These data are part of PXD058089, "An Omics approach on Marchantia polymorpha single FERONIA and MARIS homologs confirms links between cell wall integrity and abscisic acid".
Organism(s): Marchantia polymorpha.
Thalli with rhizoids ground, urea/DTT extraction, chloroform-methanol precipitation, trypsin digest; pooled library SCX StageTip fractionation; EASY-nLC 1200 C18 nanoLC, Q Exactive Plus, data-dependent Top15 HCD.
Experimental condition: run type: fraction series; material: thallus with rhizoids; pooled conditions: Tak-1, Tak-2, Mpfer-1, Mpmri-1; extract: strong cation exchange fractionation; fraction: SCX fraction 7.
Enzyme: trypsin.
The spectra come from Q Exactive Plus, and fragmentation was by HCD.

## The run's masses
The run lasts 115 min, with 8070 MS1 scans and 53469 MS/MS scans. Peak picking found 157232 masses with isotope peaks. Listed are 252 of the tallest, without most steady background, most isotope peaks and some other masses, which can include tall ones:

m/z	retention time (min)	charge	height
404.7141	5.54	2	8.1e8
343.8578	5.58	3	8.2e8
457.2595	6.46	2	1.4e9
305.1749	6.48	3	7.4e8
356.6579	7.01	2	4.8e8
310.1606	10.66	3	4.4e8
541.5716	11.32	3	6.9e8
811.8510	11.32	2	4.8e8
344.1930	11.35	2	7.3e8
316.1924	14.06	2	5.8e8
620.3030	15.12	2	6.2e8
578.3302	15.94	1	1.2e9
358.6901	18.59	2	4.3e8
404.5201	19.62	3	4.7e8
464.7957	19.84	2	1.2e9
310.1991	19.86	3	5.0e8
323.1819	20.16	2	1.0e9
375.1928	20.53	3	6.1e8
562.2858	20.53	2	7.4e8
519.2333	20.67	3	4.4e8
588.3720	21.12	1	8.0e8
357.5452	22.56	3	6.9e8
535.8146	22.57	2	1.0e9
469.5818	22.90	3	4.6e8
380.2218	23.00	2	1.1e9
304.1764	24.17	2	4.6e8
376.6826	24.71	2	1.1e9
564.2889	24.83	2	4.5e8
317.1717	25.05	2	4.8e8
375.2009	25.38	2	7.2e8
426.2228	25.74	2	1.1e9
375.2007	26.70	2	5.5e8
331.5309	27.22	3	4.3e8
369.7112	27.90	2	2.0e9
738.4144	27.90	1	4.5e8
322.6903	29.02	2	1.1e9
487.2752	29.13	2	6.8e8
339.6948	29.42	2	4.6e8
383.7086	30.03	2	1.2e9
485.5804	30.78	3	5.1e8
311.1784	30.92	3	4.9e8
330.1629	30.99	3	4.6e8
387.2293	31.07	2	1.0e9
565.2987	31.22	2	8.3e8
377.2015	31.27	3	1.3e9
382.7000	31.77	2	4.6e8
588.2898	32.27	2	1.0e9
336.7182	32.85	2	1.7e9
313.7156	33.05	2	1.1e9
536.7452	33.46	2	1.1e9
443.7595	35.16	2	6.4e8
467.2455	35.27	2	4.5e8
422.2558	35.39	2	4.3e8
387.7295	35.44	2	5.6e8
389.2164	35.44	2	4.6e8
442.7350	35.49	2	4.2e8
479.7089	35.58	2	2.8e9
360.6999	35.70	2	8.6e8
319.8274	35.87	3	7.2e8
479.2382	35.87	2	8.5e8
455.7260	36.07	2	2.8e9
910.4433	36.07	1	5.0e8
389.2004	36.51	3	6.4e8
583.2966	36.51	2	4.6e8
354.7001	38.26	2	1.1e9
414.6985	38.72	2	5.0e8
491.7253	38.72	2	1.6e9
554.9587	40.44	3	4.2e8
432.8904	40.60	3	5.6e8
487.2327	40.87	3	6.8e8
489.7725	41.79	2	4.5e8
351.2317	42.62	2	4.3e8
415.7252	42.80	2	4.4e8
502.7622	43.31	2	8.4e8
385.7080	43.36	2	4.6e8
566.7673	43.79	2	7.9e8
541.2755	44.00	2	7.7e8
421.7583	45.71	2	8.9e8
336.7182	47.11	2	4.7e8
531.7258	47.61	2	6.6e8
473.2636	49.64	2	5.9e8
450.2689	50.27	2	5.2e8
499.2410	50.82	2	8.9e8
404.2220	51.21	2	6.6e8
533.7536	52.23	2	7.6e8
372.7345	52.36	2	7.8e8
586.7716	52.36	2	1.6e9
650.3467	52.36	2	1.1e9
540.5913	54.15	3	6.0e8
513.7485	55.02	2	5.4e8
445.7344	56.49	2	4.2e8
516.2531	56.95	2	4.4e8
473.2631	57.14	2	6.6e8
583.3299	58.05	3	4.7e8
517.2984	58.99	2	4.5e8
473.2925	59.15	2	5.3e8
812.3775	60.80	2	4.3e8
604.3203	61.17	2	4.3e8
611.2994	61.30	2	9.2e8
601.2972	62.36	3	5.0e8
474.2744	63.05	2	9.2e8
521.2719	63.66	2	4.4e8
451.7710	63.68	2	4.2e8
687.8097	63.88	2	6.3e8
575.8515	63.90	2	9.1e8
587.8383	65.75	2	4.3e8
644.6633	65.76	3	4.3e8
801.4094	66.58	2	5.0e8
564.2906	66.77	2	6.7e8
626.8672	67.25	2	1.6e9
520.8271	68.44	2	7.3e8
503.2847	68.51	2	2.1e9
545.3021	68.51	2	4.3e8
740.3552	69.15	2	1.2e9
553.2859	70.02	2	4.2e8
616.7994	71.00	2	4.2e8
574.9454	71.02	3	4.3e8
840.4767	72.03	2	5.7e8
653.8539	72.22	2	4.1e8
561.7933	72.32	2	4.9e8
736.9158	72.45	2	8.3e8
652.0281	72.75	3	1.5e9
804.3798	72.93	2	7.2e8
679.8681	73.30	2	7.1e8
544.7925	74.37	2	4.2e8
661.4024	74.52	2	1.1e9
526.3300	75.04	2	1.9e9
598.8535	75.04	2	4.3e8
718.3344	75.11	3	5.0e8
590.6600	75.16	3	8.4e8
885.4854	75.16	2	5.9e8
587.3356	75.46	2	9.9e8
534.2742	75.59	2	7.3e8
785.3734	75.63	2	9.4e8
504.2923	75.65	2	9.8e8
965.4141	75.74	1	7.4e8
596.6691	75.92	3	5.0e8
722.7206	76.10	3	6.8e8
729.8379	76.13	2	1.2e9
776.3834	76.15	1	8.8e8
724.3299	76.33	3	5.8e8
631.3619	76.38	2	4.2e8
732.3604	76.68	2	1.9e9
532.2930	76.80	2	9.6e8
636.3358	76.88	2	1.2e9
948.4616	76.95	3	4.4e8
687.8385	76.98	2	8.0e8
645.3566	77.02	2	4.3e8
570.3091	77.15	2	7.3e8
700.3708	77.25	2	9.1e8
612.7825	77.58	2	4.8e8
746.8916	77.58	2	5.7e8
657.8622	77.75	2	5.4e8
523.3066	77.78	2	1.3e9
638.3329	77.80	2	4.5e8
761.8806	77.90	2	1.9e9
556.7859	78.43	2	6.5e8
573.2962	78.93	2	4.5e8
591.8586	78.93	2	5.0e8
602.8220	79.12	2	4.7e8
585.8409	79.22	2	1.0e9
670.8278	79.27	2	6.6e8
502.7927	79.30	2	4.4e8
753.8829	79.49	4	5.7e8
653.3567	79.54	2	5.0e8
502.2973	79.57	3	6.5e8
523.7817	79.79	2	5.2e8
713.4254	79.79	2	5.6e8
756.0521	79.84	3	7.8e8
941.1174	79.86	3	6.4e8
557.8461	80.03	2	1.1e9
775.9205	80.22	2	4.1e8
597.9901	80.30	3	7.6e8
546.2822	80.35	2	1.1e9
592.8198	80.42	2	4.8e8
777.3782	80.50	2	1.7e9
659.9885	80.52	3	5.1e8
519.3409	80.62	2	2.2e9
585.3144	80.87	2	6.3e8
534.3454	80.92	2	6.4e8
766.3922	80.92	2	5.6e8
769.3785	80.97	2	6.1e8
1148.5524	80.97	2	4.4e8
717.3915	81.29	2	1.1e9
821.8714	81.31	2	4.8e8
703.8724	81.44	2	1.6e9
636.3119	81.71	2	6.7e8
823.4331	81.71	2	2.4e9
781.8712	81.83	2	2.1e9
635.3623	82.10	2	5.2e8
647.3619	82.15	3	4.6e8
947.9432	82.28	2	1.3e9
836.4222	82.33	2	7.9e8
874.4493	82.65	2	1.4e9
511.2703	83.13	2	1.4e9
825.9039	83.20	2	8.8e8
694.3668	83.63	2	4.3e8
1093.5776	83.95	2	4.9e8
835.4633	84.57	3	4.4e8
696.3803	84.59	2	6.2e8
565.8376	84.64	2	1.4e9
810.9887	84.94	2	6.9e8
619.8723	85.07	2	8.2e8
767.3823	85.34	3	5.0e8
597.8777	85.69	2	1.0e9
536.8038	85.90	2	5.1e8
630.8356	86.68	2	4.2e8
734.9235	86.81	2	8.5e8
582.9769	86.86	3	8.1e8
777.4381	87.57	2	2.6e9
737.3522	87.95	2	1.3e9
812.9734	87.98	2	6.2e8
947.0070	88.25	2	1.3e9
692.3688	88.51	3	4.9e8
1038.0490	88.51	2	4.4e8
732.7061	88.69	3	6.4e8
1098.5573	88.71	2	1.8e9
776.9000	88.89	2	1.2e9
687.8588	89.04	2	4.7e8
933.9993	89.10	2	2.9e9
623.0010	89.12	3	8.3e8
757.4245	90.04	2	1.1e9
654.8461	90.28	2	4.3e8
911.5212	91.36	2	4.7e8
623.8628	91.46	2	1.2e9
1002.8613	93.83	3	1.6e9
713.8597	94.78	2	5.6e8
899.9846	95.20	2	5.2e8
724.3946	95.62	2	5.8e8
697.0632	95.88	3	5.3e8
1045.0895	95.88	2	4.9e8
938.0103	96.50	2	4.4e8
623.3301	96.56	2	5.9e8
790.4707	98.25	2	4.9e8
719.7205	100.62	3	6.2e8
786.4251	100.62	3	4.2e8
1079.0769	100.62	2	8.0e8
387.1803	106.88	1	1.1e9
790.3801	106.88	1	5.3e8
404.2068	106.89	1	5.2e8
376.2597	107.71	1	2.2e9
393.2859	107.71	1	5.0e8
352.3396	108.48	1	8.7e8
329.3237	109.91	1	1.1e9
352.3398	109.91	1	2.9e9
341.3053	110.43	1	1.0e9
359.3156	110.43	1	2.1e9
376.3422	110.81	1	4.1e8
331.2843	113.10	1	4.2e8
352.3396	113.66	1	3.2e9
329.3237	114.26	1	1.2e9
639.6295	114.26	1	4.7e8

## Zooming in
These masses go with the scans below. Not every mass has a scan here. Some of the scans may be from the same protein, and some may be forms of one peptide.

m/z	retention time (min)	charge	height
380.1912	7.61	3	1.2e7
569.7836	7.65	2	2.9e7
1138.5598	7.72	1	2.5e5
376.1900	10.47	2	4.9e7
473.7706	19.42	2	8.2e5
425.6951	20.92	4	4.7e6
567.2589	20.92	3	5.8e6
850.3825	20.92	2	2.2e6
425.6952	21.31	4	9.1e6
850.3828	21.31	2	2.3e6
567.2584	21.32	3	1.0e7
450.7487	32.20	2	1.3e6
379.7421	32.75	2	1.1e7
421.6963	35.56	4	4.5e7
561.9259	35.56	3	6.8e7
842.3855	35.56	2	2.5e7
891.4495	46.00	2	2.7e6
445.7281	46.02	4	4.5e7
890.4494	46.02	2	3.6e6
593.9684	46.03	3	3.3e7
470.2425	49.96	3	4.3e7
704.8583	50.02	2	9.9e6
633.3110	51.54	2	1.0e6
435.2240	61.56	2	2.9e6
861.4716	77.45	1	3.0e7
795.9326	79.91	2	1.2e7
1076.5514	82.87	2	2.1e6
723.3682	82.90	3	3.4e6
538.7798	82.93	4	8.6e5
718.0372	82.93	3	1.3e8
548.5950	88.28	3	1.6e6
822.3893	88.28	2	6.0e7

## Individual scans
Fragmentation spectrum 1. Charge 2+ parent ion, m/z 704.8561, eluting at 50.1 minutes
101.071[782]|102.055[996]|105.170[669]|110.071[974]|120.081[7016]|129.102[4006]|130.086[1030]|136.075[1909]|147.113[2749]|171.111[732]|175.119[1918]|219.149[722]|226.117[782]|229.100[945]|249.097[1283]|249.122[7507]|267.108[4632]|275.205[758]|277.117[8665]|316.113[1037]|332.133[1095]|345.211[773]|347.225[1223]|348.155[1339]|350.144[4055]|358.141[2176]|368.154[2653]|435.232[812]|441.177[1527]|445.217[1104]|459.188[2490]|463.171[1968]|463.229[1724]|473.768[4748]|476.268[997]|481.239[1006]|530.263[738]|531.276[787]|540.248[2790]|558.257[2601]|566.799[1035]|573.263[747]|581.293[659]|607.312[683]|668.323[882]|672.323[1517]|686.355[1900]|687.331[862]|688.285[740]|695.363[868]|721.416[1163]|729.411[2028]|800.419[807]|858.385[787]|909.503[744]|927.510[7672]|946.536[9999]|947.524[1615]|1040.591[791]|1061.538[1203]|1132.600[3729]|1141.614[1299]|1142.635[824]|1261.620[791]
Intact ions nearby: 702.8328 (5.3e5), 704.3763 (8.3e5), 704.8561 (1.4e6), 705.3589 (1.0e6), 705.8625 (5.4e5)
Proposed sequence: FEADPQFEAVKK (confidence 99%)
What each peak is:
* 101.071 = imm. Q
* 102.055 = imm. E
* 120.081 = imm. F
* 129.102 = y1-H2O
* 130.086 = y1-NH3
* 147.113 = y1
* 171.111 = AV internal
* 226.117 = PQ internal
* 249.122 = a2
* 275.205 = y2
* 277.117 = b2
* 316.113 = EAD internal
* 348.155 = b3
* 463.171 = b4
* 473.768 = y8^2+
* 531.276 = y9^2+
* 566.799 = y10^2+
* 573.263 = PQFEA internal
* 688.285 = b6
* 721.416 = y6
* 946.536 = y8
* 1061.538 = y9
* 1132.600 = y10
* 1261.620 = y11

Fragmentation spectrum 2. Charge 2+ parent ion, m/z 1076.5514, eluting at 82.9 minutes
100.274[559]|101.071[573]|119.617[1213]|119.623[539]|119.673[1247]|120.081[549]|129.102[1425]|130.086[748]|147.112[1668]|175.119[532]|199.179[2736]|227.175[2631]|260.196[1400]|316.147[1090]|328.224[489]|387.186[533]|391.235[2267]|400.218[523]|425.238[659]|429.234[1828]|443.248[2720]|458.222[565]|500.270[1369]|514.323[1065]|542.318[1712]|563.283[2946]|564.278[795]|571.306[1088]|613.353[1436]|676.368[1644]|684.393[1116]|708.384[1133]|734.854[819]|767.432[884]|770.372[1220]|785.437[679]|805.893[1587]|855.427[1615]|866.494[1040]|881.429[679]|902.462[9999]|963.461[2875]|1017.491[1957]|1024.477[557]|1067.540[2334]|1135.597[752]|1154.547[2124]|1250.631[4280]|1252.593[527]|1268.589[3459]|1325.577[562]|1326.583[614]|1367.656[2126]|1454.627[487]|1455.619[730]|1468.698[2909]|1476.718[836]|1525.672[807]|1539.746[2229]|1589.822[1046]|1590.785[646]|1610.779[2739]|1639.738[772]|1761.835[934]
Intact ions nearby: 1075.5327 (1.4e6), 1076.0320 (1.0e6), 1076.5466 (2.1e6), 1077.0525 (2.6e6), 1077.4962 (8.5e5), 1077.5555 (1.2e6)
Proposed sequence: LITDVAATVNHDPEIGDMLK (confidence 99%)
What each peak is:
* 129.102 = y1-H2O
* 130.086 = y1-NH3
* 147.112 = y1
* 199.179 = a2
* 227.175 = b2
* 260.196 = y2
* 316.147 = TDV internal
* 328.224 = b3
* 387.186 = TDVA internal
* 391.235 = y3
* 425.238 = b4-H2O
* 429.234 = ITDV internal
* 443.248 = b4
* 514.323 = a5
* 542.318 = b5
* 563.283 = y5
* 613.353 = b6
* 676.368 = y6
* 684.393 = b7
* 734.854 = y13^2+
* 767.432 = b8-H2O
* 770.372 = y14^2+
* 785.437 = b8
* 805.893 = y15^2+
* 855.427 = y16^2+
* 866.494 = b9-H2O
* 881.429 = b17^2+
* 902.462 = y8
* 963.461 = y18^2+
* 1017.491 = y9
* 1067.540 = p-H2O^2+
* 1135.597 = b11
* 1154.547 = y10
* 1250.631 = b12
* 1268.589 = y11
* 1367.656 = y12
* 1468.698 = y13
* 1476.718 = b14
* 1539.746 = y14
* 1589.822 = b15
* 1610.779 = y15

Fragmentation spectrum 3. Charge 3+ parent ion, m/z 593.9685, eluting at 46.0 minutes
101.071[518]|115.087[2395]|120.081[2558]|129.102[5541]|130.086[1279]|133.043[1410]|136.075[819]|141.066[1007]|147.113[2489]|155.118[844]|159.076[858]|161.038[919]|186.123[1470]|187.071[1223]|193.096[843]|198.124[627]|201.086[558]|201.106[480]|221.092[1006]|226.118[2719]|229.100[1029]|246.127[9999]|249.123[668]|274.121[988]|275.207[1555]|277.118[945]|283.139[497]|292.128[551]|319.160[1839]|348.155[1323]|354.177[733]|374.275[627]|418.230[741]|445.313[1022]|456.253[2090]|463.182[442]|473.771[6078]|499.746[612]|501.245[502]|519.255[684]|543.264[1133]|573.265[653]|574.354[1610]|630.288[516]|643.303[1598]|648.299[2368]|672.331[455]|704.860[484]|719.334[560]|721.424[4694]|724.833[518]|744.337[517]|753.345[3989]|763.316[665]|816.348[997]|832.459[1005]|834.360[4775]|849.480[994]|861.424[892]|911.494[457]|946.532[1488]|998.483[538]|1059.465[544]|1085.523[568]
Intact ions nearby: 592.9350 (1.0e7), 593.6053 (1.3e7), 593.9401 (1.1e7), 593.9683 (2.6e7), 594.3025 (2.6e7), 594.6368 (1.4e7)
Against scan 1, this peptide measures about 371.19 Da heavier. The peaks in common include scan 1's y1, y2, y6, y8 and y8^2+. Moved by the same mass: scan 1's b2 to 648.299 (b6 here), b3 to 719.334 (b7 here), b4 to 834.360 (b8 here), b6 to 1059.465 (b10 here).
Proposed sequence: ADGKFEADPQFEAVKK (confidence 99%)
What each peak is:
* 101.071 = imm. Q
* 120.081 = imm. F
* 129.102 = y1-H2O
* 130.086 = y1-NH3
* 147.113 = y1
* 159.076 = a2
* 186.123 = GK internal
* 187.071 = b2
* 198.124 = PQ-CO internal
* 201.086 = EA internal
* 226.118 = PQ internal
* 249.123 = FE-CO internal
* 275.207 = y2
* 277.118 = FE internal
* 348.155 = FEA internal
* 354.177 = b4-H2O
* 374.275 = y3
* 445.313 = y4
* 463.182 = FEAD internal
* 473.771 = y8^2+
* 501.245 = b5-H2O
* 519.255 = b5
* 573.265 = PQFEA internal
* 574.354 = y5
* 630.288 = b6-H2O
* 648.299 = b6
* 672.331 = PQFEAV internal
* 704.860 = y12^2+
* 719.334 = b7
* 721.424 = y6
* 744.337 = b14-H2O^2+
* 753.345 = b14^2+
* 816.348 = b8-H2O
* 832.459 = y7-NH3
* 834.360 = b8
* 849.480 = y7
* 946.532 = y8
* 1059.465 = b10

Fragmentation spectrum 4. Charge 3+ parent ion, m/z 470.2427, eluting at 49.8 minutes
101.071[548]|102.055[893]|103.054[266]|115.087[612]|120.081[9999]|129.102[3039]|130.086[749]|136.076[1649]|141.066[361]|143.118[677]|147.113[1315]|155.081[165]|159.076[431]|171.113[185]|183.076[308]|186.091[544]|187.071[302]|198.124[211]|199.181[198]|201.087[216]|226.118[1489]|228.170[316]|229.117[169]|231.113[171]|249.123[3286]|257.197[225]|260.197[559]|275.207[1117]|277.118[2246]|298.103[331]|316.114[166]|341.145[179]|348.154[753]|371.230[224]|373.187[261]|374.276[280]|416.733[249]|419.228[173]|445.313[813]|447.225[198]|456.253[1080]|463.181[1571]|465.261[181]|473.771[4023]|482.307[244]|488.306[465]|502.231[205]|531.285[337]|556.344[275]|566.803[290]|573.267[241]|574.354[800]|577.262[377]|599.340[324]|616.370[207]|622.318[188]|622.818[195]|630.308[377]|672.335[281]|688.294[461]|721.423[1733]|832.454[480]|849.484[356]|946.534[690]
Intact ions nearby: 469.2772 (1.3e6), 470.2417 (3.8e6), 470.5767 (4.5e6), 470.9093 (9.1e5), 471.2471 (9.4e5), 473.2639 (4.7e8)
The same neutral mass as scan 1, at another charge and at about the same time. Shared peaks include scan 1's b6, y1, y2, y6, y8, y8^2+, y9^2+ and y10^2+.
Proposed sequence: FEADPQFEAVKK (confidence 99%)
What each peak is:
* 101.071 = imm. Q
* 102.055 = imm. E
* 120.081 = imm. F
* 129.102 = y1-H2O
* 130.086 = y1-NH3
* 143.118 = AV-CO internal
* 147.113 = y1
* 159.076 = AD-CO internal
* 171.113 = AV internal
* 183.076 = EA-H2O internal
* 187.071 = AD internal
* 198.124 = PQ-CO internal
* 201.087 = EA internal
* 226.118 = PQ internal
* 228.170 = VK internal
* 249.123 = a2
* 257.197 = y2-H2O
* 275.207 = y2
* 277.118 = b2
* 298.103 = EAD-H2O internal
* 316.114 = EAD internal
* 341.145 = DPQ internal
* 348.154 = b3
* 373.187 = PQF internal
* 374.276 = y3
* 416.733 = y7-NH3^2+
* 445.313 = y4
* 447.225 = FEAV internal
* 463.181 = b4
* 465.261 = y8-NH3^2+
* 473.771 = y8^2+
* 502.231 = PQFE internal
* 531.285 = y9^2+
* 556.344 = y5-H2O
* 566.803 = y10^2+
* 573.267 = PQFEA internal
* 574.354 = y5
* 622.318 = y11-H2O^2+
* 622.818 = y11-H2O^2+ isotope
* 672.335 = PQFEAV internal
* 688.294 = b6
* 721.423 = y6
* 832.454 = y7-NH3
* 849.484 = y7
* 946.534 = y8

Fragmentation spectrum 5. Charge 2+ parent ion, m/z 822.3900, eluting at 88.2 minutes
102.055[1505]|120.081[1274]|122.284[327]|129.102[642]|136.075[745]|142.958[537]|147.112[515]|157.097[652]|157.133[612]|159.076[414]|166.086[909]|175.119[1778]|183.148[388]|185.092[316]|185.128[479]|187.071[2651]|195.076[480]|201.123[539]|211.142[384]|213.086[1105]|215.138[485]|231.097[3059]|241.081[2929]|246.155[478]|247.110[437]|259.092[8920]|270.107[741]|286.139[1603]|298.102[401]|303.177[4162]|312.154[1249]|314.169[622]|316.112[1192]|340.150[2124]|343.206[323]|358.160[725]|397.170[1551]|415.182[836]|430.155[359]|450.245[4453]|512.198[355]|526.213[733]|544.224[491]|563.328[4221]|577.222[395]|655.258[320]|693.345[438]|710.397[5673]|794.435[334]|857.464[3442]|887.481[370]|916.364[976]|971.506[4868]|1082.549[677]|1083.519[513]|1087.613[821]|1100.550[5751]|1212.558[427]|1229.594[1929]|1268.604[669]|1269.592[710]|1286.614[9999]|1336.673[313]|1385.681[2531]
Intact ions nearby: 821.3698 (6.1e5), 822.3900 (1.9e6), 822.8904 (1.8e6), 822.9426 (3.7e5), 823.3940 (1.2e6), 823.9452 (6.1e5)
Proposed sequence: EEVGEENFFLFGAR (confidence 99%)
What each peak is:
* 102.055 = a1
* 120.081 = imm. F
* 129.102 = VG-CO internal
* 157.097 = VG internal
* 159.076 = GE-CO internal
* 175.119 = y1
* 187.071 = GE internal
* 231.097 = a2
* 241.081 = b2-H2O
* 246.155 = y2
* 259.092 = b2
* 286.139 = EVG internal
* 298.102 = GEE-H2O internal
* 303.177 = y3
* 316.112 = GEE internal
* 340.150 = b3-H2O
* 358.160 = b3
* 397.170 = b4-H2O
* 415.182 = b4
* 430.155 = GEEN internal
* 450.245 = y4
* 526.213 = b5-H2O
* 544.224 = b5
* 563.328 = y5
* 655.258 = b6-H2O
* 693.345 = y12^2+
* 710.397 = y6
* 857.464 = y7
* 916.364 = b8-H2O
* 971.506 = y8
* 1082.549 = y9-H2O
* 1083.519 = y9-NH3
* 1100.550 = y9
* 1212.558 = y10-NH3
* 1229.594 = y10
* 1268.604 = y11-H2O
* 1269.592 = y11-NH3
* 1286.614 = y11
* 1385.681 = y12

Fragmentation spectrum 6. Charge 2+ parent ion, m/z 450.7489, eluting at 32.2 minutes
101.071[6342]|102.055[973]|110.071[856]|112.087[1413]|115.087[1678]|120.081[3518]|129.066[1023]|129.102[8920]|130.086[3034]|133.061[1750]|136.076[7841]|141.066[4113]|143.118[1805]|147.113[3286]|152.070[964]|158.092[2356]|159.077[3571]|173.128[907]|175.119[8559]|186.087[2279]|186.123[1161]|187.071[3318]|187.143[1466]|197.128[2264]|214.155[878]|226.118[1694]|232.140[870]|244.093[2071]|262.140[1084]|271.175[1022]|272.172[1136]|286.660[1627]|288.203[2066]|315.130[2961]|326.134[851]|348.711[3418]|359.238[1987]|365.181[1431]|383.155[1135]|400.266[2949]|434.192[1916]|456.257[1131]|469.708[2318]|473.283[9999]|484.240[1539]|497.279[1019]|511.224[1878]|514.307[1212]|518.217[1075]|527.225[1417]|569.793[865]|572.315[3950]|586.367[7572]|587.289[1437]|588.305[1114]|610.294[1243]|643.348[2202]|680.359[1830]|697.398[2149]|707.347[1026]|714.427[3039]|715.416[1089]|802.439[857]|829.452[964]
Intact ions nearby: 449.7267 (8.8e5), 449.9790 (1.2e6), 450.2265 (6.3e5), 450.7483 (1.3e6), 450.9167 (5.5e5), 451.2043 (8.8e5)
Proposed sequence: ADQINALR (confidence 99%)
What each peak is:
* 101.071 = imm. Q
* 112.087 = imm. R-NH3
* 158.092 = y1-NH3
* 159.077 = a2
* 175.119 = y1
* 187.071 = b2
* 271.175 = y2-NH3
* 288.203 = y2
* 315.130 = b3
* 359.238 = y3
* 456.257 = y4-NH3
* 473.283 = y4
* 586.367 = y5
* 697.398 = y6-NH3
* 714.427 = y6
* 829.452 = y7

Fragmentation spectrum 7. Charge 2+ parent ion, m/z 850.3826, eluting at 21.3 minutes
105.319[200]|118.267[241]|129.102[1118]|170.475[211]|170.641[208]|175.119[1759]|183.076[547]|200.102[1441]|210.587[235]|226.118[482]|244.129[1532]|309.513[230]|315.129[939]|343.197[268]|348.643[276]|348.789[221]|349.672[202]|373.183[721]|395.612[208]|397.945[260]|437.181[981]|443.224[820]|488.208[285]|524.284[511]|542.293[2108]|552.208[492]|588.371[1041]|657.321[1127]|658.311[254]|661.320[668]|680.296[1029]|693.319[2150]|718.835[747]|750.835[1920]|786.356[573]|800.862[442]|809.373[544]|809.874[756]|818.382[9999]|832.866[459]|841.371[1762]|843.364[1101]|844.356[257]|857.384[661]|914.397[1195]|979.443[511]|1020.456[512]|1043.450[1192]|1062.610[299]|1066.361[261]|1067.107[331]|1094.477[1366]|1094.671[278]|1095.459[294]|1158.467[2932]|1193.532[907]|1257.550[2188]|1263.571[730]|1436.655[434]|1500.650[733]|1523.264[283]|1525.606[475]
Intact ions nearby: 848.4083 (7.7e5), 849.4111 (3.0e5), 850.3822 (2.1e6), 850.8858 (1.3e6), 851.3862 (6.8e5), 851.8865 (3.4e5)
Proposed sequence: AQDKVDEAYKDM[Oxidation]DR (confidence 99%)
What each peak is:
* 175.119 = y1
* 183.076 = b2-NH3
* 200.102 = b2
* 244.129 = DK internal
* 315.129 = b3
* 343.197 = DKV internal
* 373.183 = y3-CH4SO
* 437.181 = y3
* 443.224 = b4
* 488.208 = y4-CH4SO
* 524.284 = b5-H2O
* 542.293 = b5
* 552.208 = y4
* 657.321 = b6
* 661.320 = y11-CH4SO^2+
* 680.296 = y5
* 693.319 = y11^2+
* 718.835 = y12-CH4SO^2+
* 750.835 = y12^2+
* 786.356 = b7
* 818.382 = p-CH4SO^2+
* 841.371 = p-H2O^2+
* 843.364 = y6
* 857.384 = b8
* 914.397 = y7
* 979.443 = y8-CH4SO
* 1020.456 = b9
* 1043.450 = y8
* 1094.477 = y9-CH4SO
* 1158.467 = y9
* 1193.532 = y10-CH4SO
* 1257.550 = y10
* 1263.571 = b11
* 1436.655 = y12-CH4SO
* 1500.650 = y12

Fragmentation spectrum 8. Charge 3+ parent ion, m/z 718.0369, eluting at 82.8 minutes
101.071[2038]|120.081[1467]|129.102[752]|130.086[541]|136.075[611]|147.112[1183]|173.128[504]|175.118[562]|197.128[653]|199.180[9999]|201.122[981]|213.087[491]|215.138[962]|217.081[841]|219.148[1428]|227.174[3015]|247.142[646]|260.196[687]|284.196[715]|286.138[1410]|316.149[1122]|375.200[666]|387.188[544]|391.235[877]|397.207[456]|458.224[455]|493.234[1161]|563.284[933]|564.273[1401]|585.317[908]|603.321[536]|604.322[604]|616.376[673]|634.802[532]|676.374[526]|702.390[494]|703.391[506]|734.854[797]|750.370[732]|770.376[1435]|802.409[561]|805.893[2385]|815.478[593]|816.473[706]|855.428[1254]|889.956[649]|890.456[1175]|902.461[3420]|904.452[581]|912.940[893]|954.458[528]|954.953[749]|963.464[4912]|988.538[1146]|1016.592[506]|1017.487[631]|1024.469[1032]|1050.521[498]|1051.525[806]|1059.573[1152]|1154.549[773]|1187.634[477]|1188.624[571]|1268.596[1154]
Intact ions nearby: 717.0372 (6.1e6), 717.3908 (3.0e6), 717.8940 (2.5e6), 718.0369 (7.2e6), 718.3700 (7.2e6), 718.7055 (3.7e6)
Same neutral mass as scan 2, in a different charge state and at about the same time. Shared peaks include that scan's y9, y10, y11, y13^2+, y14^2+, y15^2+, y16^2+ and y18^2+.
Proposed sequence: LITDVAATVNHDPEIGDMLK (confidence 99%)
What each peak is:
* 129.102 = y1-H2O
* 130.086 = y1-NH3
* 147.112 = y1
* 173.128 = TV-CO internal
* 197.128 = IT-H2O internal
* 199.180 = a2
* 201.122 = TV internal
* 213.087 = DP internal
* 215.138 = IT internal
* 217.081 = TD internal
* 227.174 = b2
* 260.196 = y2
* 286.138 = DVA internal
* 316.149 = TDV internal
* 387.188 = TDVA internal
* 391.235 = y3
* 397.207 = PEIG internal
* 563.284 = y5
* 634.802 = y11^2+
* 676.374 = y6
* 734.854 = y13^2+
* 770.376 = y14^2+
* 805.893 = y15^2+
* 855.428 = y16^2+
* 902.461 = y8
* 912.940 = y17^2+
* 954.458 = y18-H2O^2+
* 954.953 = y18-NH3^2+
* 963.464 = y18^2+
* 1017.487 = y9
* 1154.549 = y10
* 1268.596 = y11
Looks chimeric with: FVQAGSEVSALLGR (2+, m/z 717.39): y1 175.118, b2 247.142, b3 375.200, y6 616.376, y10 988.538, y11 1059.573, y12 1187.634

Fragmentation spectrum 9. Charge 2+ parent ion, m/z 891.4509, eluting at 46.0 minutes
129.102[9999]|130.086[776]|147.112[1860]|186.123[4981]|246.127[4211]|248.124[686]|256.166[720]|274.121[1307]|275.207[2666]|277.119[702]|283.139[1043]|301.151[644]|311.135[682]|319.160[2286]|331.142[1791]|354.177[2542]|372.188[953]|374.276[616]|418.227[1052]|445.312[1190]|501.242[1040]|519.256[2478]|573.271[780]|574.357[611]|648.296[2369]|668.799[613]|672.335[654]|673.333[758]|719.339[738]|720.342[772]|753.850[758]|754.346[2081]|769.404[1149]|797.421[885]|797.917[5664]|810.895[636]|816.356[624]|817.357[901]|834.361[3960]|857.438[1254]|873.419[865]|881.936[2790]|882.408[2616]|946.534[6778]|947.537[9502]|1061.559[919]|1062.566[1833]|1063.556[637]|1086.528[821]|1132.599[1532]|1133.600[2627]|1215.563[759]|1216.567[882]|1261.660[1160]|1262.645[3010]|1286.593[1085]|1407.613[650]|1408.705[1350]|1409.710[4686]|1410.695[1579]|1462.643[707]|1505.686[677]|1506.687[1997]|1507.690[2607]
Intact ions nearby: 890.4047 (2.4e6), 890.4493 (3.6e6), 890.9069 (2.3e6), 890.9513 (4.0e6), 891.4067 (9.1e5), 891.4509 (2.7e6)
Proposed sequence: ADGKFEADPQFEAVKK selected as M+2 (confidence 99%)
What each peak is:
* 129.102 = y1-H2O
* 130.086 = y1-NH3
* 147.112 = y1
* 275.207 = y2
* 301.151 = DGK internal
* 354.177 = b4-H2O
* 372.188 = b4
* 374.276 = y3
* 445.312 = y4
* 501.242 = b5-H2O
* 519.256 = b5
* 574.357 = y5
* 648.296 = b6
* 672.335 = PQFEAV internal
* 673.333 = PQFEAV internal isotope
* 719.339 = b7
* 720.342 = b7 isotope
* 797.421 = y14^2+
* 797.917 = y14^2+ isotope
* 816.356 = b8-H2O
* 817.357 = b8-H2O isotope
* 834.361 = b8
* 881.936 = p-NH3^2+
* 946.534 = y8
* 947.537 = y8 isotope
* 1061.559 = y9
* 1062.566 = y9 isotope
* 1132.599 = y10
* 1133.600 = y10 isotope
* 1408.705 = y12
* 1409.710 = y12 isotope
* 1505.686 = b14
* 1506.687 = b14 isotope
* 1507.690 = b14 2nd isotope

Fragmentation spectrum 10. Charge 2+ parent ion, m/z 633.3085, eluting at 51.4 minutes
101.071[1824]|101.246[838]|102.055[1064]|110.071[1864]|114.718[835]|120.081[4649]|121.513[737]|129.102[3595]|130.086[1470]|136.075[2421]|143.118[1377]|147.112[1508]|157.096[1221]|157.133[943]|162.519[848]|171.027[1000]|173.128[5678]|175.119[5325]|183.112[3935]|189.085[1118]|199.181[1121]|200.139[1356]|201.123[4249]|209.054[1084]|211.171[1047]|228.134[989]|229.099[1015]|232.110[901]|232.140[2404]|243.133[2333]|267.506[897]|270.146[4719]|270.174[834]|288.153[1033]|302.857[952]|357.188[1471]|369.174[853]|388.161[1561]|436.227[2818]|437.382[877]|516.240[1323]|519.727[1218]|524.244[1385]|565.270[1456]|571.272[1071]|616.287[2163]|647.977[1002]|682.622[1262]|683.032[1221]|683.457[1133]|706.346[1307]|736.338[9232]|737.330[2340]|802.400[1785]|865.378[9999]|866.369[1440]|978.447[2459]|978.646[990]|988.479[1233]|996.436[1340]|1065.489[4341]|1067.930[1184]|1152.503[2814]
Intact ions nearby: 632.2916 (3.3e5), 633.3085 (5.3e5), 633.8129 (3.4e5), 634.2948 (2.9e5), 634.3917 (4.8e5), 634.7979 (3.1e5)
Proposed sequence: LSSLEGNEGFGR (confidence 99%)
What each peak is:
* 102.055 = imm. E
* 120.081 = imm. F
* 173.128 = a2
* 175.119 = y1
* 183.112 = b2-H2O
* 201.123 = b2
* 232.140 = y2
* 243.133 = LE internal
* 270.146 = b3-H2O
* 288.153 = b3
* 436.227 = y4
* 524.244 = y10-H2O^2+
* 565.270 = y5
* 736.338 = y7
* 865.378 = y8
* 978.447 = y9
* 1065.489 = y10

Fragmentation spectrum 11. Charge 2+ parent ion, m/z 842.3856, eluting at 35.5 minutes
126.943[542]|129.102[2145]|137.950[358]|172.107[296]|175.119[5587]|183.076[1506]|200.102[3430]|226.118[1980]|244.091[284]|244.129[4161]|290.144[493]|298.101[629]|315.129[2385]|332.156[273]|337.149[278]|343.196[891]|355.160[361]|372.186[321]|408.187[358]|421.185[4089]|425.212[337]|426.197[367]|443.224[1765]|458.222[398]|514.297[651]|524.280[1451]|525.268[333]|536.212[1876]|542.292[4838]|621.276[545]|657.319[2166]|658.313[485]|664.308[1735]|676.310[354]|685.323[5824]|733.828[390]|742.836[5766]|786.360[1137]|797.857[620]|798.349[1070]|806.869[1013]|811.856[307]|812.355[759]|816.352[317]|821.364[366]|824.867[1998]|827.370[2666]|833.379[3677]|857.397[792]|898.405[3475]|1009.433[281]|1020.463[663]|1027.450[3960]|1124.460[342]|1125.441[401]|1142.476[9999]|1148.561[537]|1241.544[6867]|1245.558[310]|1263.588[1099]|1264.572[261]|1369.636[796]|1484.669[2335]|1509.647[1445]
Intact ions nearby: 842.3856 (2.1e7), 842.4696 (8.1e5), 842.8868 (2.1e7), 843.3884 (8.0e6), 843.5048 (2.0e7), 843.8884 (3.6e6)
Relative to scan 7, this peptide measures about 15.99 Da lighter. Shared peaks include scan 7's b4, b5, b6, b7, b8, b9, b11 and y1. Moved by the same mass: scan 7's y3 to 421.185, y4 to 536.212, y5 to 664.308, y6 to 827.370, y7 to 898.405.
Proposed sequence: AQDKVDEAYKDMDR (confidence 99%)
What each peak is:
* 172.107 = a2
* 175.119 = y1
* 183.076 = b2-NH3
* 200.102 = b2
* 244.091 = QD internal
* 244.129 = DK internal
* 290.144 = y2
* 298.101 = b3-NH3
* 315.129 = b3
* 343.196 = DKV internal
* 372.186 = QDK internal
* 421.185 = y3
* 425.212 = b4-H2O
* 426.197 = b4-NH3
* 443.224 = b4
* 458.222 = DKVD internal
* 514.297 = a5
* 524.280 = b5-H2O
* 525.268 = b5-NH3
* 536.212 = y4
* 542.292 = b5
* 621.276 = y10^2+
* 657.319 = b6
* 664.308 = y5
* 685.323 = y11^2+
* 733.828 = y12-H2O^2+
* 742.836 = y12^2+
* 786.360 = b7
* 797.857 = y13-H2O^2+
* 798.349 = y13-NH3^2+
* 806.869 = y13^2+
* 827.370 = y6
* 833.379 = p-H2O^2+
* 857.397 = b8
* 898.405 = y7
* 1009.433 = y8-H2O
* 1020.463 = b9
* 1027.450 = y8
* 1124.460 = y9-H2O
* 1125.441 = y9-NH3
* 1142.476 = y9
* 1148.561 = b10
* 1241.544 = y10
* 1263.588 = b11
* 1369.636 = y11
* 1484.669 = y12
* 1509.647 = b13

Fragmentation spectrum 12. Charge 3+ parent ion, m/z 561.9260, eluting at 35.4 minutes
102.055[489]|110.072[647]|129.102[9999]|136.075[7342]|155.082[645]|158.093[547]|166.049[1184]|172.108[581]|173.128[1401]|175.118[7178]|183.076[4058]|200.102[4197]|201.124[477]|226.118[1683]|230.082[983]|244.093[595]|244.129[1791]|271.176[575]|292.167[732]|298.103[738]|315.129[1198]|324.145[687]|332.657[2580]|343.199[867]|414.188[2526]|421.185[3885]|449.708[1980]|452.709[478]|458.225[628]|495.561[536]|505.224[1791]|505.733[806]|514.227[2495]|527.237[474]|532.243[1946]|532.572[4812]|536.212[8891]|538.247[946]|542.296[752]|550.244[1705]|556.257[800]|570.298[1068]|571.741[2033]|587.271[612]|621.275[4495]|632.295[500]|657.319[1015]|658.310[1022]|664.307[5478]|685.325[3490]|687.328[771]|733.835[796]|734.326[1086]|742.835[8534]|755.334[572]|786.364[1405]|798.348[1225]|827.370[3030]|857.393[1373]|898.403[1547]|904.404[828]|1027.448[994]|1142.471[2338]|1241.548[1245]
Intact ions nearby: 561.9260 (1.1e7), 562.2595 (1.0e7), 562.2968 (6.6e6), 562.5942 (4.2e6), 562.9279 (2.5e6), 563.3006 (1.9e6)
Same neutral mass as scan 11, in a different charge state and at about the same time. Shared peaks include that scan's y6, y7, y8, y9, y10, y10^2+, y11^2+ and y12^2+.
Proposed sequence: AQDKVDEAYKDMDR (confidence 99%)
What each peak is:
* 102.055 = imm. E
* 136.075 = imm. Y
* 158.093 = y1-NH3
* 172.108 = a2
* 175.118 = y1
* 183.076 = b2-NH3
* 200.102 = b2
* 244.093 = QD internal
* 244.129 = DK internal
* 292.167 = YK internal
* 298.103 = b3-NH3
* 315.129 = b3
* 324.145 = y5-NH3^2+
* 332.657 = y5^2+
* 343.199 = DKV internal
* 414.188 = y6^2+
* 421.185 = y3
* 449.708 = y7^2+
* 458.225 = DKVD internal
* 495.561 = y12^3+
* 505.224 = y8-H2O^2+
* 514.227 = y8^2+
* 536.212 = y4
* 538.247 = y13^3+
* 542.296 = b5
* 571.741 = y9^2+
* 621.275 = y10^2+
* 632.295 = b11^2+
* 657.319 = b6
* 664.307 = y5
* 685.325 = y11^2+
* 733.835 = y12-H2O^2+
* 734.326 = y12-NH3^2+
* 742.835 = y12^2+
* 755.334 = b13^2+
* 786.364 = b7
* 798.348 = y13-NH3^2+
* 827.370 = y6
* 857.393 = b8
* 898.403 = y7
* 1027.448 = y8
* 1142.471 = y9
* 1241.548 = y10

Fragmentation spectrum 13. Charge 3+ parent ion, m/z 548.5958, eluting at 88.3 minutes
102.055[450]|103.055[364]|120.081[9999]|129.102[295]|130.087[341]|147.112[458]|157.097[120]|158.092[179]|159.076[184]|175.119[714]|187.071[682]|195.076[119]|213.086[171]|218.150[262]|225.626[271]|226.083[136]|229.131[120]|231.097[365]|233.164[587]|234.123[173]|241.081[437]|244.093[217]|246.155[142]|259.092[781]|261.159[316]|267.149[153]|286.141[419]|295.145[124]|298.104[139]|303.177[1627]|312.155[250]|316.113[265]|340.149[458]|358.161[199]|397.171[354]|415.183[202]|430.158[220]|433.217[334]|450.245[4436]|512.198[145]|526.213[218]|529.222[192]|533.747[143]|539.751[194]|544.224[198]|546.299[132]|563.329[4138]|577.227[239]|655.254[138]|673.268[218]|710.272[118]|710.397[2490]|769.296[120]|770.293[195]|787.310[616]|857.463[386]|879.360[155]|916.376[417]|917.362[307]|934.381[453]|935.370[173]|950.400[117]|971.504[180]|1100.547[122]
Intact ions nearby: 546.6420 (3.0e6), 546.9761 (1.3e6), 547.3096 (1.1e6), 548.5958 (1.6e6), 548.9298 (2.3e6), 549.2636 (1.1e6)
Same neutral mass as scan 5, at another charge and at about the same time. Recurring here: that scan's y2, y3, y4, y5, y6, y7, y8 and y9.
Proposed sequence: EEVGEENFFLFGAR (confidence 99%)
What each peak is:
* 102.055 = a1
* 120.081 = imm. F
* 129.102 = VG-CO internal
* 157.097 = VG internal
* 158.092 = y1-NH3
* 159.076 = GE-CO internal
* 175.119 = y1
* 187.071 = GE internal
* 225.626 = y4^2+
* 226.083 = EN-H2O internal
* 229.131 = y2-NH3
* 231.097 = a2
* 233.164 = FL-CO internal
* 241.081 = b2-H2O
* 244.093 = EN internal
* 246.155 = y2
* 259.092 = b2
* 261.159 = FL internal
* 267.149 = FF-CO internal
* 286.141 = EVG internal
* 295.145 = FF internal
* 298.104 = GEE-H2O internal
* 303.177 = y3
* 316.113 = GEE internal
* 340.149 = b3-H2O
* 358.161 = b3
* 397.171 = b4-H2O
* 415.183 = b4
* 430.158 = GEEN internal
* 433.217 = y4-NH3
* 450.245 = y4
* 526.213 = b5-H2O
* 544.224 = b5
* 546.299 = y5-NH3
* 563.329 = y5
* 655.254 = b6-H2O
* 673.268 = b6
* 710.397 = y6
* 769.296 = b7-H2O
* 787.310 = b7
* 857.463 = y7
* 916.376 = b8-H2O
* 934.381 = b8
* 971.504 = y8
* 1100.547 = y9

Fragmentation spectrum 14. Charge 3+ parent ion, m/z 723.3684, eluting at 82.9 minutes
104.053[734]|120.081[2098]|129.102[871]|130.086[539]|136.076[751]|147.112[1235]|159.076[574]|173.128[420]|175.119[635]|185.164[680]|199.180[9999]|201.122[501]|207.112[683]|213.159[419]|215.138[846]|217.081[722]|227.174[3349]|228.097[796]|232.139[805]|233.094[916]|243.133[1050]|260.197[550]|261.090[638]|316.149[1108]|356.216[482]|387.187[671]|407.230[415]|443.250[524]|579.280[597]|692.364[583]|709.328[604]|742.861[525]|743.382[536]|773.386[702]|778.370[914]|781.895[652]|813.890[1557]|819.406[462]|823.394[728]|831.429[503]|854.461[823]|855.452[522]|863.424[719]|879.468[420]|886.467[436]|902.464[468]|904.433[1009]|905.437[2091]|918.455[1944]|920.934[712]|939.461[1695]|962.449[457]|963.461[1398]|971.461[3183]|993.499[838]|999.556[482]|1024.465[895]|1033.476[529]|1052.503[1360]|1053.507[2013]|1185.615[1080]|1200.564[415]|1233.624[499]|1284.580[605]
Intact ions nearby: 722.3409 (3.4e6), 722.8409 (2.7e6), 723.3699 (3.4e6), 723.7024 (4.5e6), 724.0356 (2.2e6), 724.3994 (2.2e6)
Relative to scan 8, the neutral mass is about 15.99 Da heavier. The peaks in common include scan 8's b2, y1 and y2. Shifted by that mass: scan 8's y3 to 407.230, y5 to 579.280, y6 to 692.364, y8 to 918.455, y9 to 1033.476.
Proposed sequence: LITDVAATVNHDPEIGDM[Oxidation]LK (confidence 99%)
What each peak is:
* 104.053 = imm. M
* 129.102 = y1-H2O
* 130.086 = y1-NH3
* 147.112 = y1
* 173.128 = TV-CO internal
* 199.180 = a2
* 201.122 = TV internal
* 215.138 = IT internal
* 217.081 = TD internal
* 227.174 = b2
* 243.133 = EI internal
* 260.197 = y2
* 316.149 = TDV internal
* 387.187 = TDVA internal
* 407.230 = y3
* 443.250 = b4
* 579.280 = y5
* 692.364 = y6
* 742.861 = y13^2+
* 778.370 = y14^2+
* 781.895 = y15-CH4SO^2+
* 813.890 = y15^2+
* 831.429 = y16-CH4SO^2+
* 854.461 = y8-CH4SO
* 863.424 = y16^2+
* 918.455 = y8
* 920.934 = y17^2+
* 939.461 = y18-CH4SO^2+
* 962.449 = y18-H2O^2+
* 971.461 = y18^2+
* 1033.476 = y9
* 1233.624 = b12-NH3
* 1284.580 = y11

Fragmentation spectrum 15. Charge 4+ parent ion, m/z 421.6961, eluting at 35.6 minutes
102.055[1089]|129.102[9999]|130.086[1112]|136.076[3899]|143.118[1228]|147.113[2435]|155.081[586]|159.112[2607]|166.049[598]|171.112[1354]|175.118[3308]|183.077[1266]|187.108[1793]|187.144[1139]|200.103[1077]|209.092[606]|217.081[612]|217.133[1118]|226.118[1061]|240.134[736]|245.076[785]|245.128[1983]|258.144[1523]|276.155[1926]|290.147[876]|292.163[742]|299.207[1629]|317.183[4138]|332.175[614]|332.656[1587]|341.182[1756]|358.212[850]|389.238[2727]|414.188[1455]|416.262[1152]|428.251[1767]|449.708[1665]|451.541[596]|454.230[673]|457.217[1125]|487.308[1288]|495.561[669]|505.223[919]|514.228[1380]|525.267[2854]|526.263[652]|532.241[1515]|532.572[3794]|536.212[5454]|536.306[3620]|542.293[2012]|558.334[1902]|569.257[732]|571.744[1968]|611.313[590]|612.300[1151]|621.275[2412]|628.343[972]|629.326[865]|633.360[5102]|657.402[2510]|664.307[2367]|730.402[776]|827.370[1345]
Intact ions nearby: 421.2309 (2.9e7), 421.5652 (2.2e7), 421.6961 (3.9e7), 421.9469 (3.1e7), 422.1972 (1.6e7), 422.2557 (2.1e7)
Same neutral mass as scan 12, in a different charge state and at about the same time. Shared peaks include that scan's y5^2+, y6, y6^2+, y7^2+, y8^2+, y9^2+, y10^2+ and y12^3+.
Proposed sequence: AQDKVDEAYKDMDR (confidence 99%)
What each peak is:
* 102.055 = imm. E
* 136.076 = imm. Y
* 175.118 = y1
* 183.077 = b2-NH3
* 200.103 = b2
* 290.147 = y2
* 332.656 = y5^2+
* 414.188 = y6^2+
* 449.708 = y7^2+
* 457.217 = y11^3+
* 495.561 = y12^3+
* 505.223 = y8-H2O^2+
* 514.228 = y8^2+
* 525.267 = b5-NH3
* 536.212 = y4
* 542.293 = b5
* 571.744 = y9^2+
* 621.275 = y10^2+
* 664.307 = y5
* 827.370 = y6
Looks chimeric with: KAVENSPFLEK (3+, m/z 421.23): y1 147.113, y2 276.155, b3 299.207, y3 389.238, b4 428.251, y4 536.306, b6 629.326, y5 633.360

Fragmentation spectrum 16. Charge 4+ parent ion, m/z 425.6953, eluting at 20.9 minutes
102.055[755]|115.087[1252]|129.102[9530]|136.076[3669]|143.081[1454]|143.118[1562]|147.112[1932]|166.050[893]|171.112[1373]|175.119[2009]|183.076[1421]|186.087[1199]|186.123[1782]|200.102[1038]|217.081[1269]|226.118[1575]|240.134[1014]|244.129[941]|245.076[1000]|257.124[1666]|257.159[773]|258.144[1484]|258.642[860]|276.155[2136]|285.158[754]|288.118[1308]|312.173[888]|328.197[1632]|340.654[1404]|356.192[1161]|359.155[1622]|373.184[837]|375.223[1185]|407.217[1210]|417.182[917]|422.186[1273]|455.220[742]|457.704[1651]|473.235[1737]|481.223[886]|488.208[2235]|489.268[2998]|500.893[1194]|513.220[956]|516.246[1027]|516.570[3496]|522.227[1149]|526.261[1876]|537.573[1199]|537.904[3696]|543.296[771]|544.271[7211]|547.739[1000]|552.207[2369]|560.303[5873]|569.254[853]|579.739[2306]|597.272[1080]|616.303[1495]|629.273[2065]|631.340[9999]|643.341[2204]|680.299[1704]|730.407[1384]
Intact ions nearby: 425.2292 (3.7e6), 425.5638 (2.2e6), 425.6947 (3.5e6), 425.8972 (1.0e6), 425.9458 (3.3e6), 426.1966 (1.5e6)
The same neutral mass as scan 7, in a different charge state and at about the same time. Shared peaks include that scan's b2, y1, y4 and y5.
Proposed sequence: AQDKVDEAYKDM[Oxidation]DR (confidence 99%)
What each peak is:
* 102.055 = imm. E
* 136.076 = imm. Y
* 175.119 = y1
* 183.076 = b2-NH3
* 200.102 = b2
* 340.654 = y5^2+
* 373.184 = y3-CH4SO
* 422.186 = y6^2+
* 457.704 = y7^2+
* 488.208 = y4-CH4SO
* 500.893 = y12^3+
* 513.220 = y8-H2O^2+
* 522.227 = y8^2+
* 547.739 = y9-CH4SO^2+
* 552.207 = y4
* 579.739 = y9^2+
* 597.272 = y10-CH4SO^2+
* 616.303 = y5-CH4SO
* 629.273 = y10^2+
* 680.299 = y5

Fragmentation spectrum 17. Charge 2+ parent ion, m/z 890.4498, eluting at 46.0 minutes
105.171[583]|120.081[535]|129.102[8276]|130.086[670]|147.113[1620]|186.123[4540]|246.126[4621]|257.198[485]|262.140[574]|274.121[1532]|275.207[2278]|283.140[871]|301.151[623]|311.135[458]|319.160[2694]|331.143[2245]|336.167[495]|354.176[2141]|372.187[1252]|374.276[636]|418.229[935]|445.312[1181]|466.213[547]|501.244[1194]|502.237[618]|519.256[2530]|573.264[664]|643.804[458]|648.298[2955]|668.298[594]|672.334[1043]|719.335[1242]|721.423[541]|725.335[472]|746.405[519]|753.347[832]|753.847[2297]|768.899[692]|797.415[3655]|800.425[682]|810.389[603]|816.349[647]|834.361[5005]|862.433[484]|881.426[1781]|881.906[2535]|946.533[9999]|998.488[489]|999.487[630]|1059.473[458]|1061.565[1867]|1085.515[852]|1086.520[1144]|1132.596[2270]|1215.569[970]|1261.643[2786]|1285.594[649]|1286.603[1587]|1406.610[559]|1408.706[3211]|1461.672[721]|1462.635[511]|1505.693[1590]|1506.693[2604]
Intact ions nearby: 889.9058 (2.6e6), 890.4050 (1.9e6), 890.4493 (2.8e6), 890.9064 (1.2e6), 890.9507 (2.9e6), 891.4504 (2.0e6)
Same neutral mass as scan 3, in a different charge state and at about the same time. Recurring here: that scan's b10, b14^2+, y1, y2, y3, y4, y6 and y8.
Proposed sequence: ADGKFEADPQFEAVKK (confidence 99%)
What each peak is:
* 120.081 = imm. F
* 129.102 = y1-H2O
* 130.086 = y1-NH3
* 147.113 = y1
* 186.123 = GK internal
* 257.198 = y2-H2O
* 275.207 = y2
* 301.151 = DGK internal
* 354.176 = b4-H2O
* 372.187 = b4
* 374.276 = y3
* 445.312 = y4
* 466.213 = b9^2+
* 501.244 = b5-H2O
* 519.256 = b5
* 573.264 = PQFEA internal
* 648.298 = b6
* 668.298 = b12^2+
* 672.334 = PQFEAV internal
* 719.335 = b7
* 721.423 = y6
* 753.347 = b14^2+
* 768.899 = y13^2+
* 797.415 = y14^2+
* 816.349 = b8-H2O
* 834.361 = b8
* 946.533 = y8
* 1059.473 = b10
* 1061.565 = y9
* 1132.596 = y10
* 1261.643 = y11
* 1406.610 = b13
* 1408.706 = y12
* 1505.693 = b14
* 1506.693 = b14 isotope

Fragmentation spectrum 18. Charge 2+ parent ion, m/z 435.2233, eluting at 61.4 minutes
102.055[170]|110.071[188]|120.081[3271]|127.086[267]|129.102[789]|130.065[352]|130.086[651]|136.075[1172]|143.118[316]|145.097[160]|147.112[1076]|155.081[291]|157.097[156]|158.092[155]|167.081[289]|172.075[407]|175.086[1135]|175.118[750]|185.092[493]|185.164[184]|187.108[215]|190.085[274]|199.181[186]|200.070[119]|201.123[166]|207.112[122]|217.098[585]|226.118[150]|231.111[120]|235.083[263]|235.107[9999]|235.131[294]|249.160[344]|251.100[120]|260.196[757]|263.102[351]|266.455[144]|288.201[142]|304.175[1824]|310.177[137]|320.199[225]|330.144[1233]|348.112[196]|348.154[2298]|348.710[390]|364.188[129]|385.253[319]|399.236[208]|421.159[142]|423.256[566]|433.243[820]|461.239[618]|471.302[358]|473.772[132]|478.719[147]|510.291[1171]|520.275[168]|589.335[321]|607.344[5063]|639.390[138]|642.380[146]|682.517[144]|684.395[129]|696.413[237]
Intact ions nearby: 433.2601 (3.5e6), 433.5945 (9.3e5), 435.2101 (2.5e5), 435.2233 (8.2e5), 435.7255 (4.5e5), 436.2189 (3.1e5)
Proposed sequence: DFPSYIK (confidence 98%)
What each peak is:
* 120.081 = imm. F
* 129.102 = y1-H2O
* 130.086 = y1-NH3
* 136.075 = imm. Y
* 147.112 = y1
* 157.097 = PS-CO internal
* 167.081 = PS-H2O internal
* 185.092 = PS internal
* 235.107 = a2
* 251.100 = SY internal
* 260.196 = y2
* 263.102 = b2
* 304.175 = y5^2+
* 330.144 = PSY-H2O internal
* 348.154 = PSY internal
* 364.188 = SYI internal
* 423.256 = y3
* 461.239 = PSYI internal
* 510.291 = y4
* 589.335 = y5-H2O
* 607.344 = y5

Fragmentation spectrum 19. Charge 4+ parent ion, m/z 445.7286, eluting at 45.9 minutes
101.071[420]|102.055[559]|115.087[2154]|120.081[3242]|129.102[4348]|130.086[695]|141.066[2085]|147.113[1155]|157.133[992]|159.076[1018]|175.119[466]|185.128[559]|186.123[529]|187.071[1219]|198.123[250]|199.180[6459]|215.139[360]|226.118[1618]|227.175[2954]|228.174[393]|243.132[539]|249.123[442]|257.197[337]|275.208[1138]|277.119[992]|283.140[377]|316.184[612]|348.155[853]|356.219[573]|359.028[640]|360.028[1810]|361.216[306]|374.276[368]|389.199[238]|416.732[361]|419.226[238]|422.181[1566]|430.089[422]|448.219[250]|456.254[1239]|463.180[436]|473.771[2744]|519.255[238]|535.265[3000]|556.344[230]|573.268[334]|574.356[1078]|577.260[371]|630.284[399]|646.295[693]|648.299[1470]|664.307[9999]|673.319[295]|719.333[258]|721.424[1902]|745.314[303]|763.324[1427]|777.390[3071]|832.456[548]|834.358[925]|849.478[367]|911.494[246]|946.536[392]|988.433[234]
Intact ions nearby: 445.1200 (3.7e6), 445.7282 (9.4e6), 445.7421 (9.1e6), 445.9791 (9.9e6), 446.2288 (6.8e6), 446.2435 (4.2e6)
The same neutral mass as scan 17, in a different charge state and at about the same time. Recurring here: scan 17's b6, b7, b8, y1, y2, y3, y6 and y8.
Proposed sequence: ADGKFEADPQFEAVKK (confidence 99%)
What each peak is:
* 101.071 = imm. Q
* 102.055 = imm. E
* 120.081 = imm. F
* 129.102 = y1-H2O
* 130.086 = y1-NH3
* 147.113 = y1
* 159.076 = a2
* 187.071 = b2
* 257.197 = y2-H2O
* 275.208 = y2
* 316.184 = y8^3+
* 348.155 = FEA internal
* 361.216 = y6^2+
* 374.276 = y3
* 416.732 = y7-NH3^2+
* 448.219 = DGKF internal
* 463.180 = FEAD internal
* 473.771 = y8^2+
* 519.255 = b5
* 556.344 = y5-H2O
* 573.268 = PQFEA internal
* 574.356 = y5
* 630.284 = b6-H2O
* 648.299 = b6
* 719.333 = b7
* 721.424 = y6
* 832.456 = y7-NH3
* 834.358 = b8
* 849.478 = y7
* 946.536 = y8
Looks chimeric with: ILELSC[Carbamidomethyl]R (2+, m/z 445.74): y1 175.119, b2 227.175, b3 356.219, y3 422.181, y4 535.265, y5 664.307, y6 777.390

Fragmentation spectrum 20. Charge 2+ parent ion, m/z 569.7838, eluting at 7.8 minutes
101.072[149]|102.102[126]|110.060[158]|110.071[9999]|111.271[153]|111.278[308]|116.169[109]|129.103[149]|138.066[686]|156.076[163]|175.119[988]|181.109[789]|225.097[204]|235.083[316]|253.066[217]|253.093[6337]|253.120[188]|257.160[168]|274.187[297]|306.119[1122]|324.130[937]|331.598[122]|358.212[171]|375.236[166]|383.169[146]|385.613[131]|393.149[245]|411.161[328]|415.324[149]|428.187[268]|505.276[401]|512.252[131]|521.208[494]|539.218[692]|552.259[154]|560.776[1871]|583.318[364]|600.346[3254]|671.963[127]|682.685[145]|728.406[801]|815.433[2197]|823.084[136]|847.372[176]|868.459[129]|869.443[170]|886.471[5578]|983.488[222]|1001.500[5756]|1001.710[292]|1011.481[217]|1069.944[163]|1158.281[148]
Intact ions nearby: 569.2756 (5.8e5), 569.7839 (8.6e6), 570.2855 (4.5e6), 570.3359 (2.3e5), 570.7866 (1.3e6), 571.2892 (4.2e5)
Proposed sequence: HDASQPQTVR (confidence 99%)
What each peak is:
* 101.072 = imm. Q
* 110.071 = imm. H
* 175.119 = y1
* 225.097 = a2
* 235.083 = b2-H2O
* 253.093 = b2
* 257.160 = y2-NH3
* 274.187 = y2
* 306.119 = b3-H2O
* 324.130 = b3
* 358.212 = y3-NH3
* 375.236 = y3
* 383.169 = a4
* 393.149 = b4-H2O
* 411.161 = b4
* 521.208 = b5-H2O
* 539.218 = b5
* 560.776 = p-H2O^2+
* 583.318 = y5-NH3
* 600.346 = y5
* 728.406 = y6
* 815.433 = y7
* 847.372 = b8-H2O
* 868.459 = y8-H2O
* 869.443 = y8-NH3
* 886.471 = y8
* 983.488 = y9-H2O
* 1001.500 = y9

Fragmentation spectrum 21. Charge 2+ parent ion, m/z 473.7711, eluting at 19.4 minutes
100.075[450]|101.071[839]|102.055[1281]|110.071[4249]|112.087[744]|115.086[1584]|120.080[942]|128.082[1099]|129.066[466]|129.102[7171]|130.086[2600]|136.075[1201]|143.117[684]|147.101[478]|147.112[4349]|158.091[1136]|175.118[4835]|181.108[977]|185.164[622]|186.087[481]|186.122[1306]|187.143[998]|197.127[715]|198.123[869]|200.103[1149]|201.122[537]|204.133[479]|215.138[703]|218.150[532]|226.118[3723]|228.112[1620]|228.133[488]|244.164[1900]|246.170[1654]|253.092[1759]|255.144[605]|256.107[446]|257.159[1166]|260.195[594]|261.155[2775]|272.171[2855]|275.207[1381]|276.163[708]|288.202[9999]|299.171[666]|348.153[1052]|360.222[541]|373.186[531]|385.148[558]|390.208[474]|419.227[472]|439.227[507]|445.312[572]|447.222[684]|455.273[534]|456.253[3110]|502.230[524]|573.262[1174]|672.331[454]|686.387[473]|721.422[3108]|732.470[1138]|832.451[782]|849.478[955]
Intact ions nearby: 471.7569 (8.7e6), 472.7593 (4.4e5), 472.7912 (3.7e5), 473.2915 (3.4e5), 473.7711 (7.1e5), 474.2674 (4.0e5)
Against scan 1, this peptide measures about 462.17 Da lighter. Shared peaks include scan 1's y1, y2 and y6. Shifted by that mass: scan 1's b6 to 226.118 (b2 here).
Proposed sequence: PQFEAVKK (confidence 99%)
What each peak is:
* 101.071 = imm. Q
* 102.055 = imm. E
* 120.080 = imm. F
* 129.102 = y1-H2O
* 130.086 = y1-NH3
* 147.112 = y1
* 198.123 = a2
* 226.118 = b2
* 275.207 = y2
* 348.153 = FEA internal
* 373.186 = b3
* 445.312 = y4
* 447.222 = FEAV internal
* 502.230 = b4
* 573.262 = b5
* 672.331 = b6
* 721.422 = y6
* 832.451 = y7-NH3
* 849.478 = y7

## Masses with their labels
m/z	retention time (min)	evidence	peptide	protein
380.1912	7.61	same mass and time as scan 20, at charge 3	HDASQPQTVR	Alpha-1,4 glucan phosphorylase (A0A176WM91)
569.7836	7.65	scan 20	HDASQPQTVR	Alpha-1,4 glucan phosphorylase (A0A176WM91)
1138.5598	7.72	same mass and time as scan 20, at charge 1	HDASQPQTVR	Alpha-1,4 glucan phosphorylase (A0A176WM91)
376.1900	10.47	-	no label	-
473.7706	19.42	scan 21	PQFEAVKK	Alpha-1,4 glucan phosphorylase (A0A176WM91)
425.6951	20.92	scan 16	AQDKVDEAYKDM[Oxidation]DR	Alpha-1,4 glucan phosphorylase (A0A176WM91)
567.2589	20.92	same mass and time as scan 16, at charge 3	AQDKVDEAYKDM[Oxidation]DR	Alpha-1,4 glucan phosphorylase (A0A176WM91)
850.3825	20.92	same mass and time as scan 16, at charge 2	AQDKVDEAYKDM[Oxidation]DR	Alpha-1,4 glucan phosphorylase (A0A176WM91)
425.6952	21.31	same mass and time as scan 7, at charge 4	AQDKVDEAYKDM[Oxidation]DR	Alpha-1,4 glucan phosphorylase (A0A176WM91)
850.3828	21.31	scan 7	AQDKVDEAYKDM[Oxidation]DR	Alpha-1,4 glucan phosphorylase (A0A176WM91)
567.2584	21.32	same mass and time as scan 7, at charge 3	AQDKVDEAYKDM[Oxidation]DR	Alpha-1,4 glucan phosphorylase (A0A176WM91)
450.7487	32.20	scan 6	ADQINALR	Alpha-1,4 glucan phosphorylase (A0A176WM91)
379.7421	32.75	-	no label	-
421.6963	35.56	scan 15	AQDKVDEAYKDMDR	Alpha-1,4 glucan phosphorylase (A0A176WM91)
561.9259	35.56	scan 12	AQDKVDEAYKDMDR	Alpha-1,4 glucan phosphorylase (A0A176WM91)
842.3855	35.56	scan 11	AQDKVDEAYKDMDR	Alpha-1,4 glucan phosphorylase (A0A176WM91)
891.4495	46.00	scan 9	ADGKFEADPQFEAVKK selected as M+2	Alpha-1,4 glucan phosphorylase (A0A176WM91)
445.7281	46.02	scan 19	ADGKFEADPQFEAVKK	Alpha-1,4 glucan phosphorylase (A0A176WM91)
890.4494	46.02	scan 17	ADGKFEADPQFEAVKK	Alpha-1,4 glucan phosphorylase (A0A176WM91)
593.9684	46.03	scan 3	ADGKFEADPQFEAVKK	Alpha-1,4 glucan phosphorylase (A0A176WM91)
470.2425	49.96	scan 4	FEADPQFEAVKK	Alpha-1,4 glucan phosphorylase (A0A176WM91)
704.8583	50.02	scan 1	FEADPQFEAVKK	Alpha-1,4 glucan phosphorylase (A0A176WM91)
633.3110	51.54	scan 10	LSSLEGNEGFGR	Alpha-1,4 glucan phosphorylase (A0A176WM91)
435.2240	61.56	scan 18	DFPSYIK	Alpha-1,4 glucan phosphorylase (A0A176WM91)
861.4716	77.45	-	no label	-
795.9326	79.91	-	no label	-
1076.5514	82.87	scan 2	LITDVAATVNHDPEIGDMLK	Alpha-1,4 glucan phosphorylase (A0A176WM91)
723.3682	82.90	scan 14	LITDVAATVNHDPEIGDM[Oxidation]LK	Alpha-1,4 glucan phosphorylase (A0A176WM91)
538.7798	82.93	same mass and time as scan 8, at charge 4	LITDVAATVNHDPEIGDMLK	Alpha-1,4 glucan phosphorylase (A0A176WM91)
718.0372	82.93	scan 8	LITDVAATVNHDPEIGDMLK	Alpha-1,4 glucan phosphorylase (A0A176WM91)
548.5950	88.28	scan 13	EEVGEENFFLFGAR	Alpha-1,4 glucan phosphorylase (A0A176WM91)
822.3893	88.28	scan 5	EEVGEENFFLFGAR	Alpha-1,4 glucan phosphorylase (A0A176WM91)

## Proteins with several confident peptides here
- Scans 1, 2, 3, 4, 5, 6, 7, 8, 9, 10, 11, 12, 13, 14, 15, 16, 17, 18, 19, 20 and 21: 10 peptides of Alpha-1,4 glucan phosphorylase (AXG93_4145s1050, A0A176WM91). These scans cover residues 540-549, 736-755, 815-836, 840-855, 871-882 and 891-911 of its 948 residues.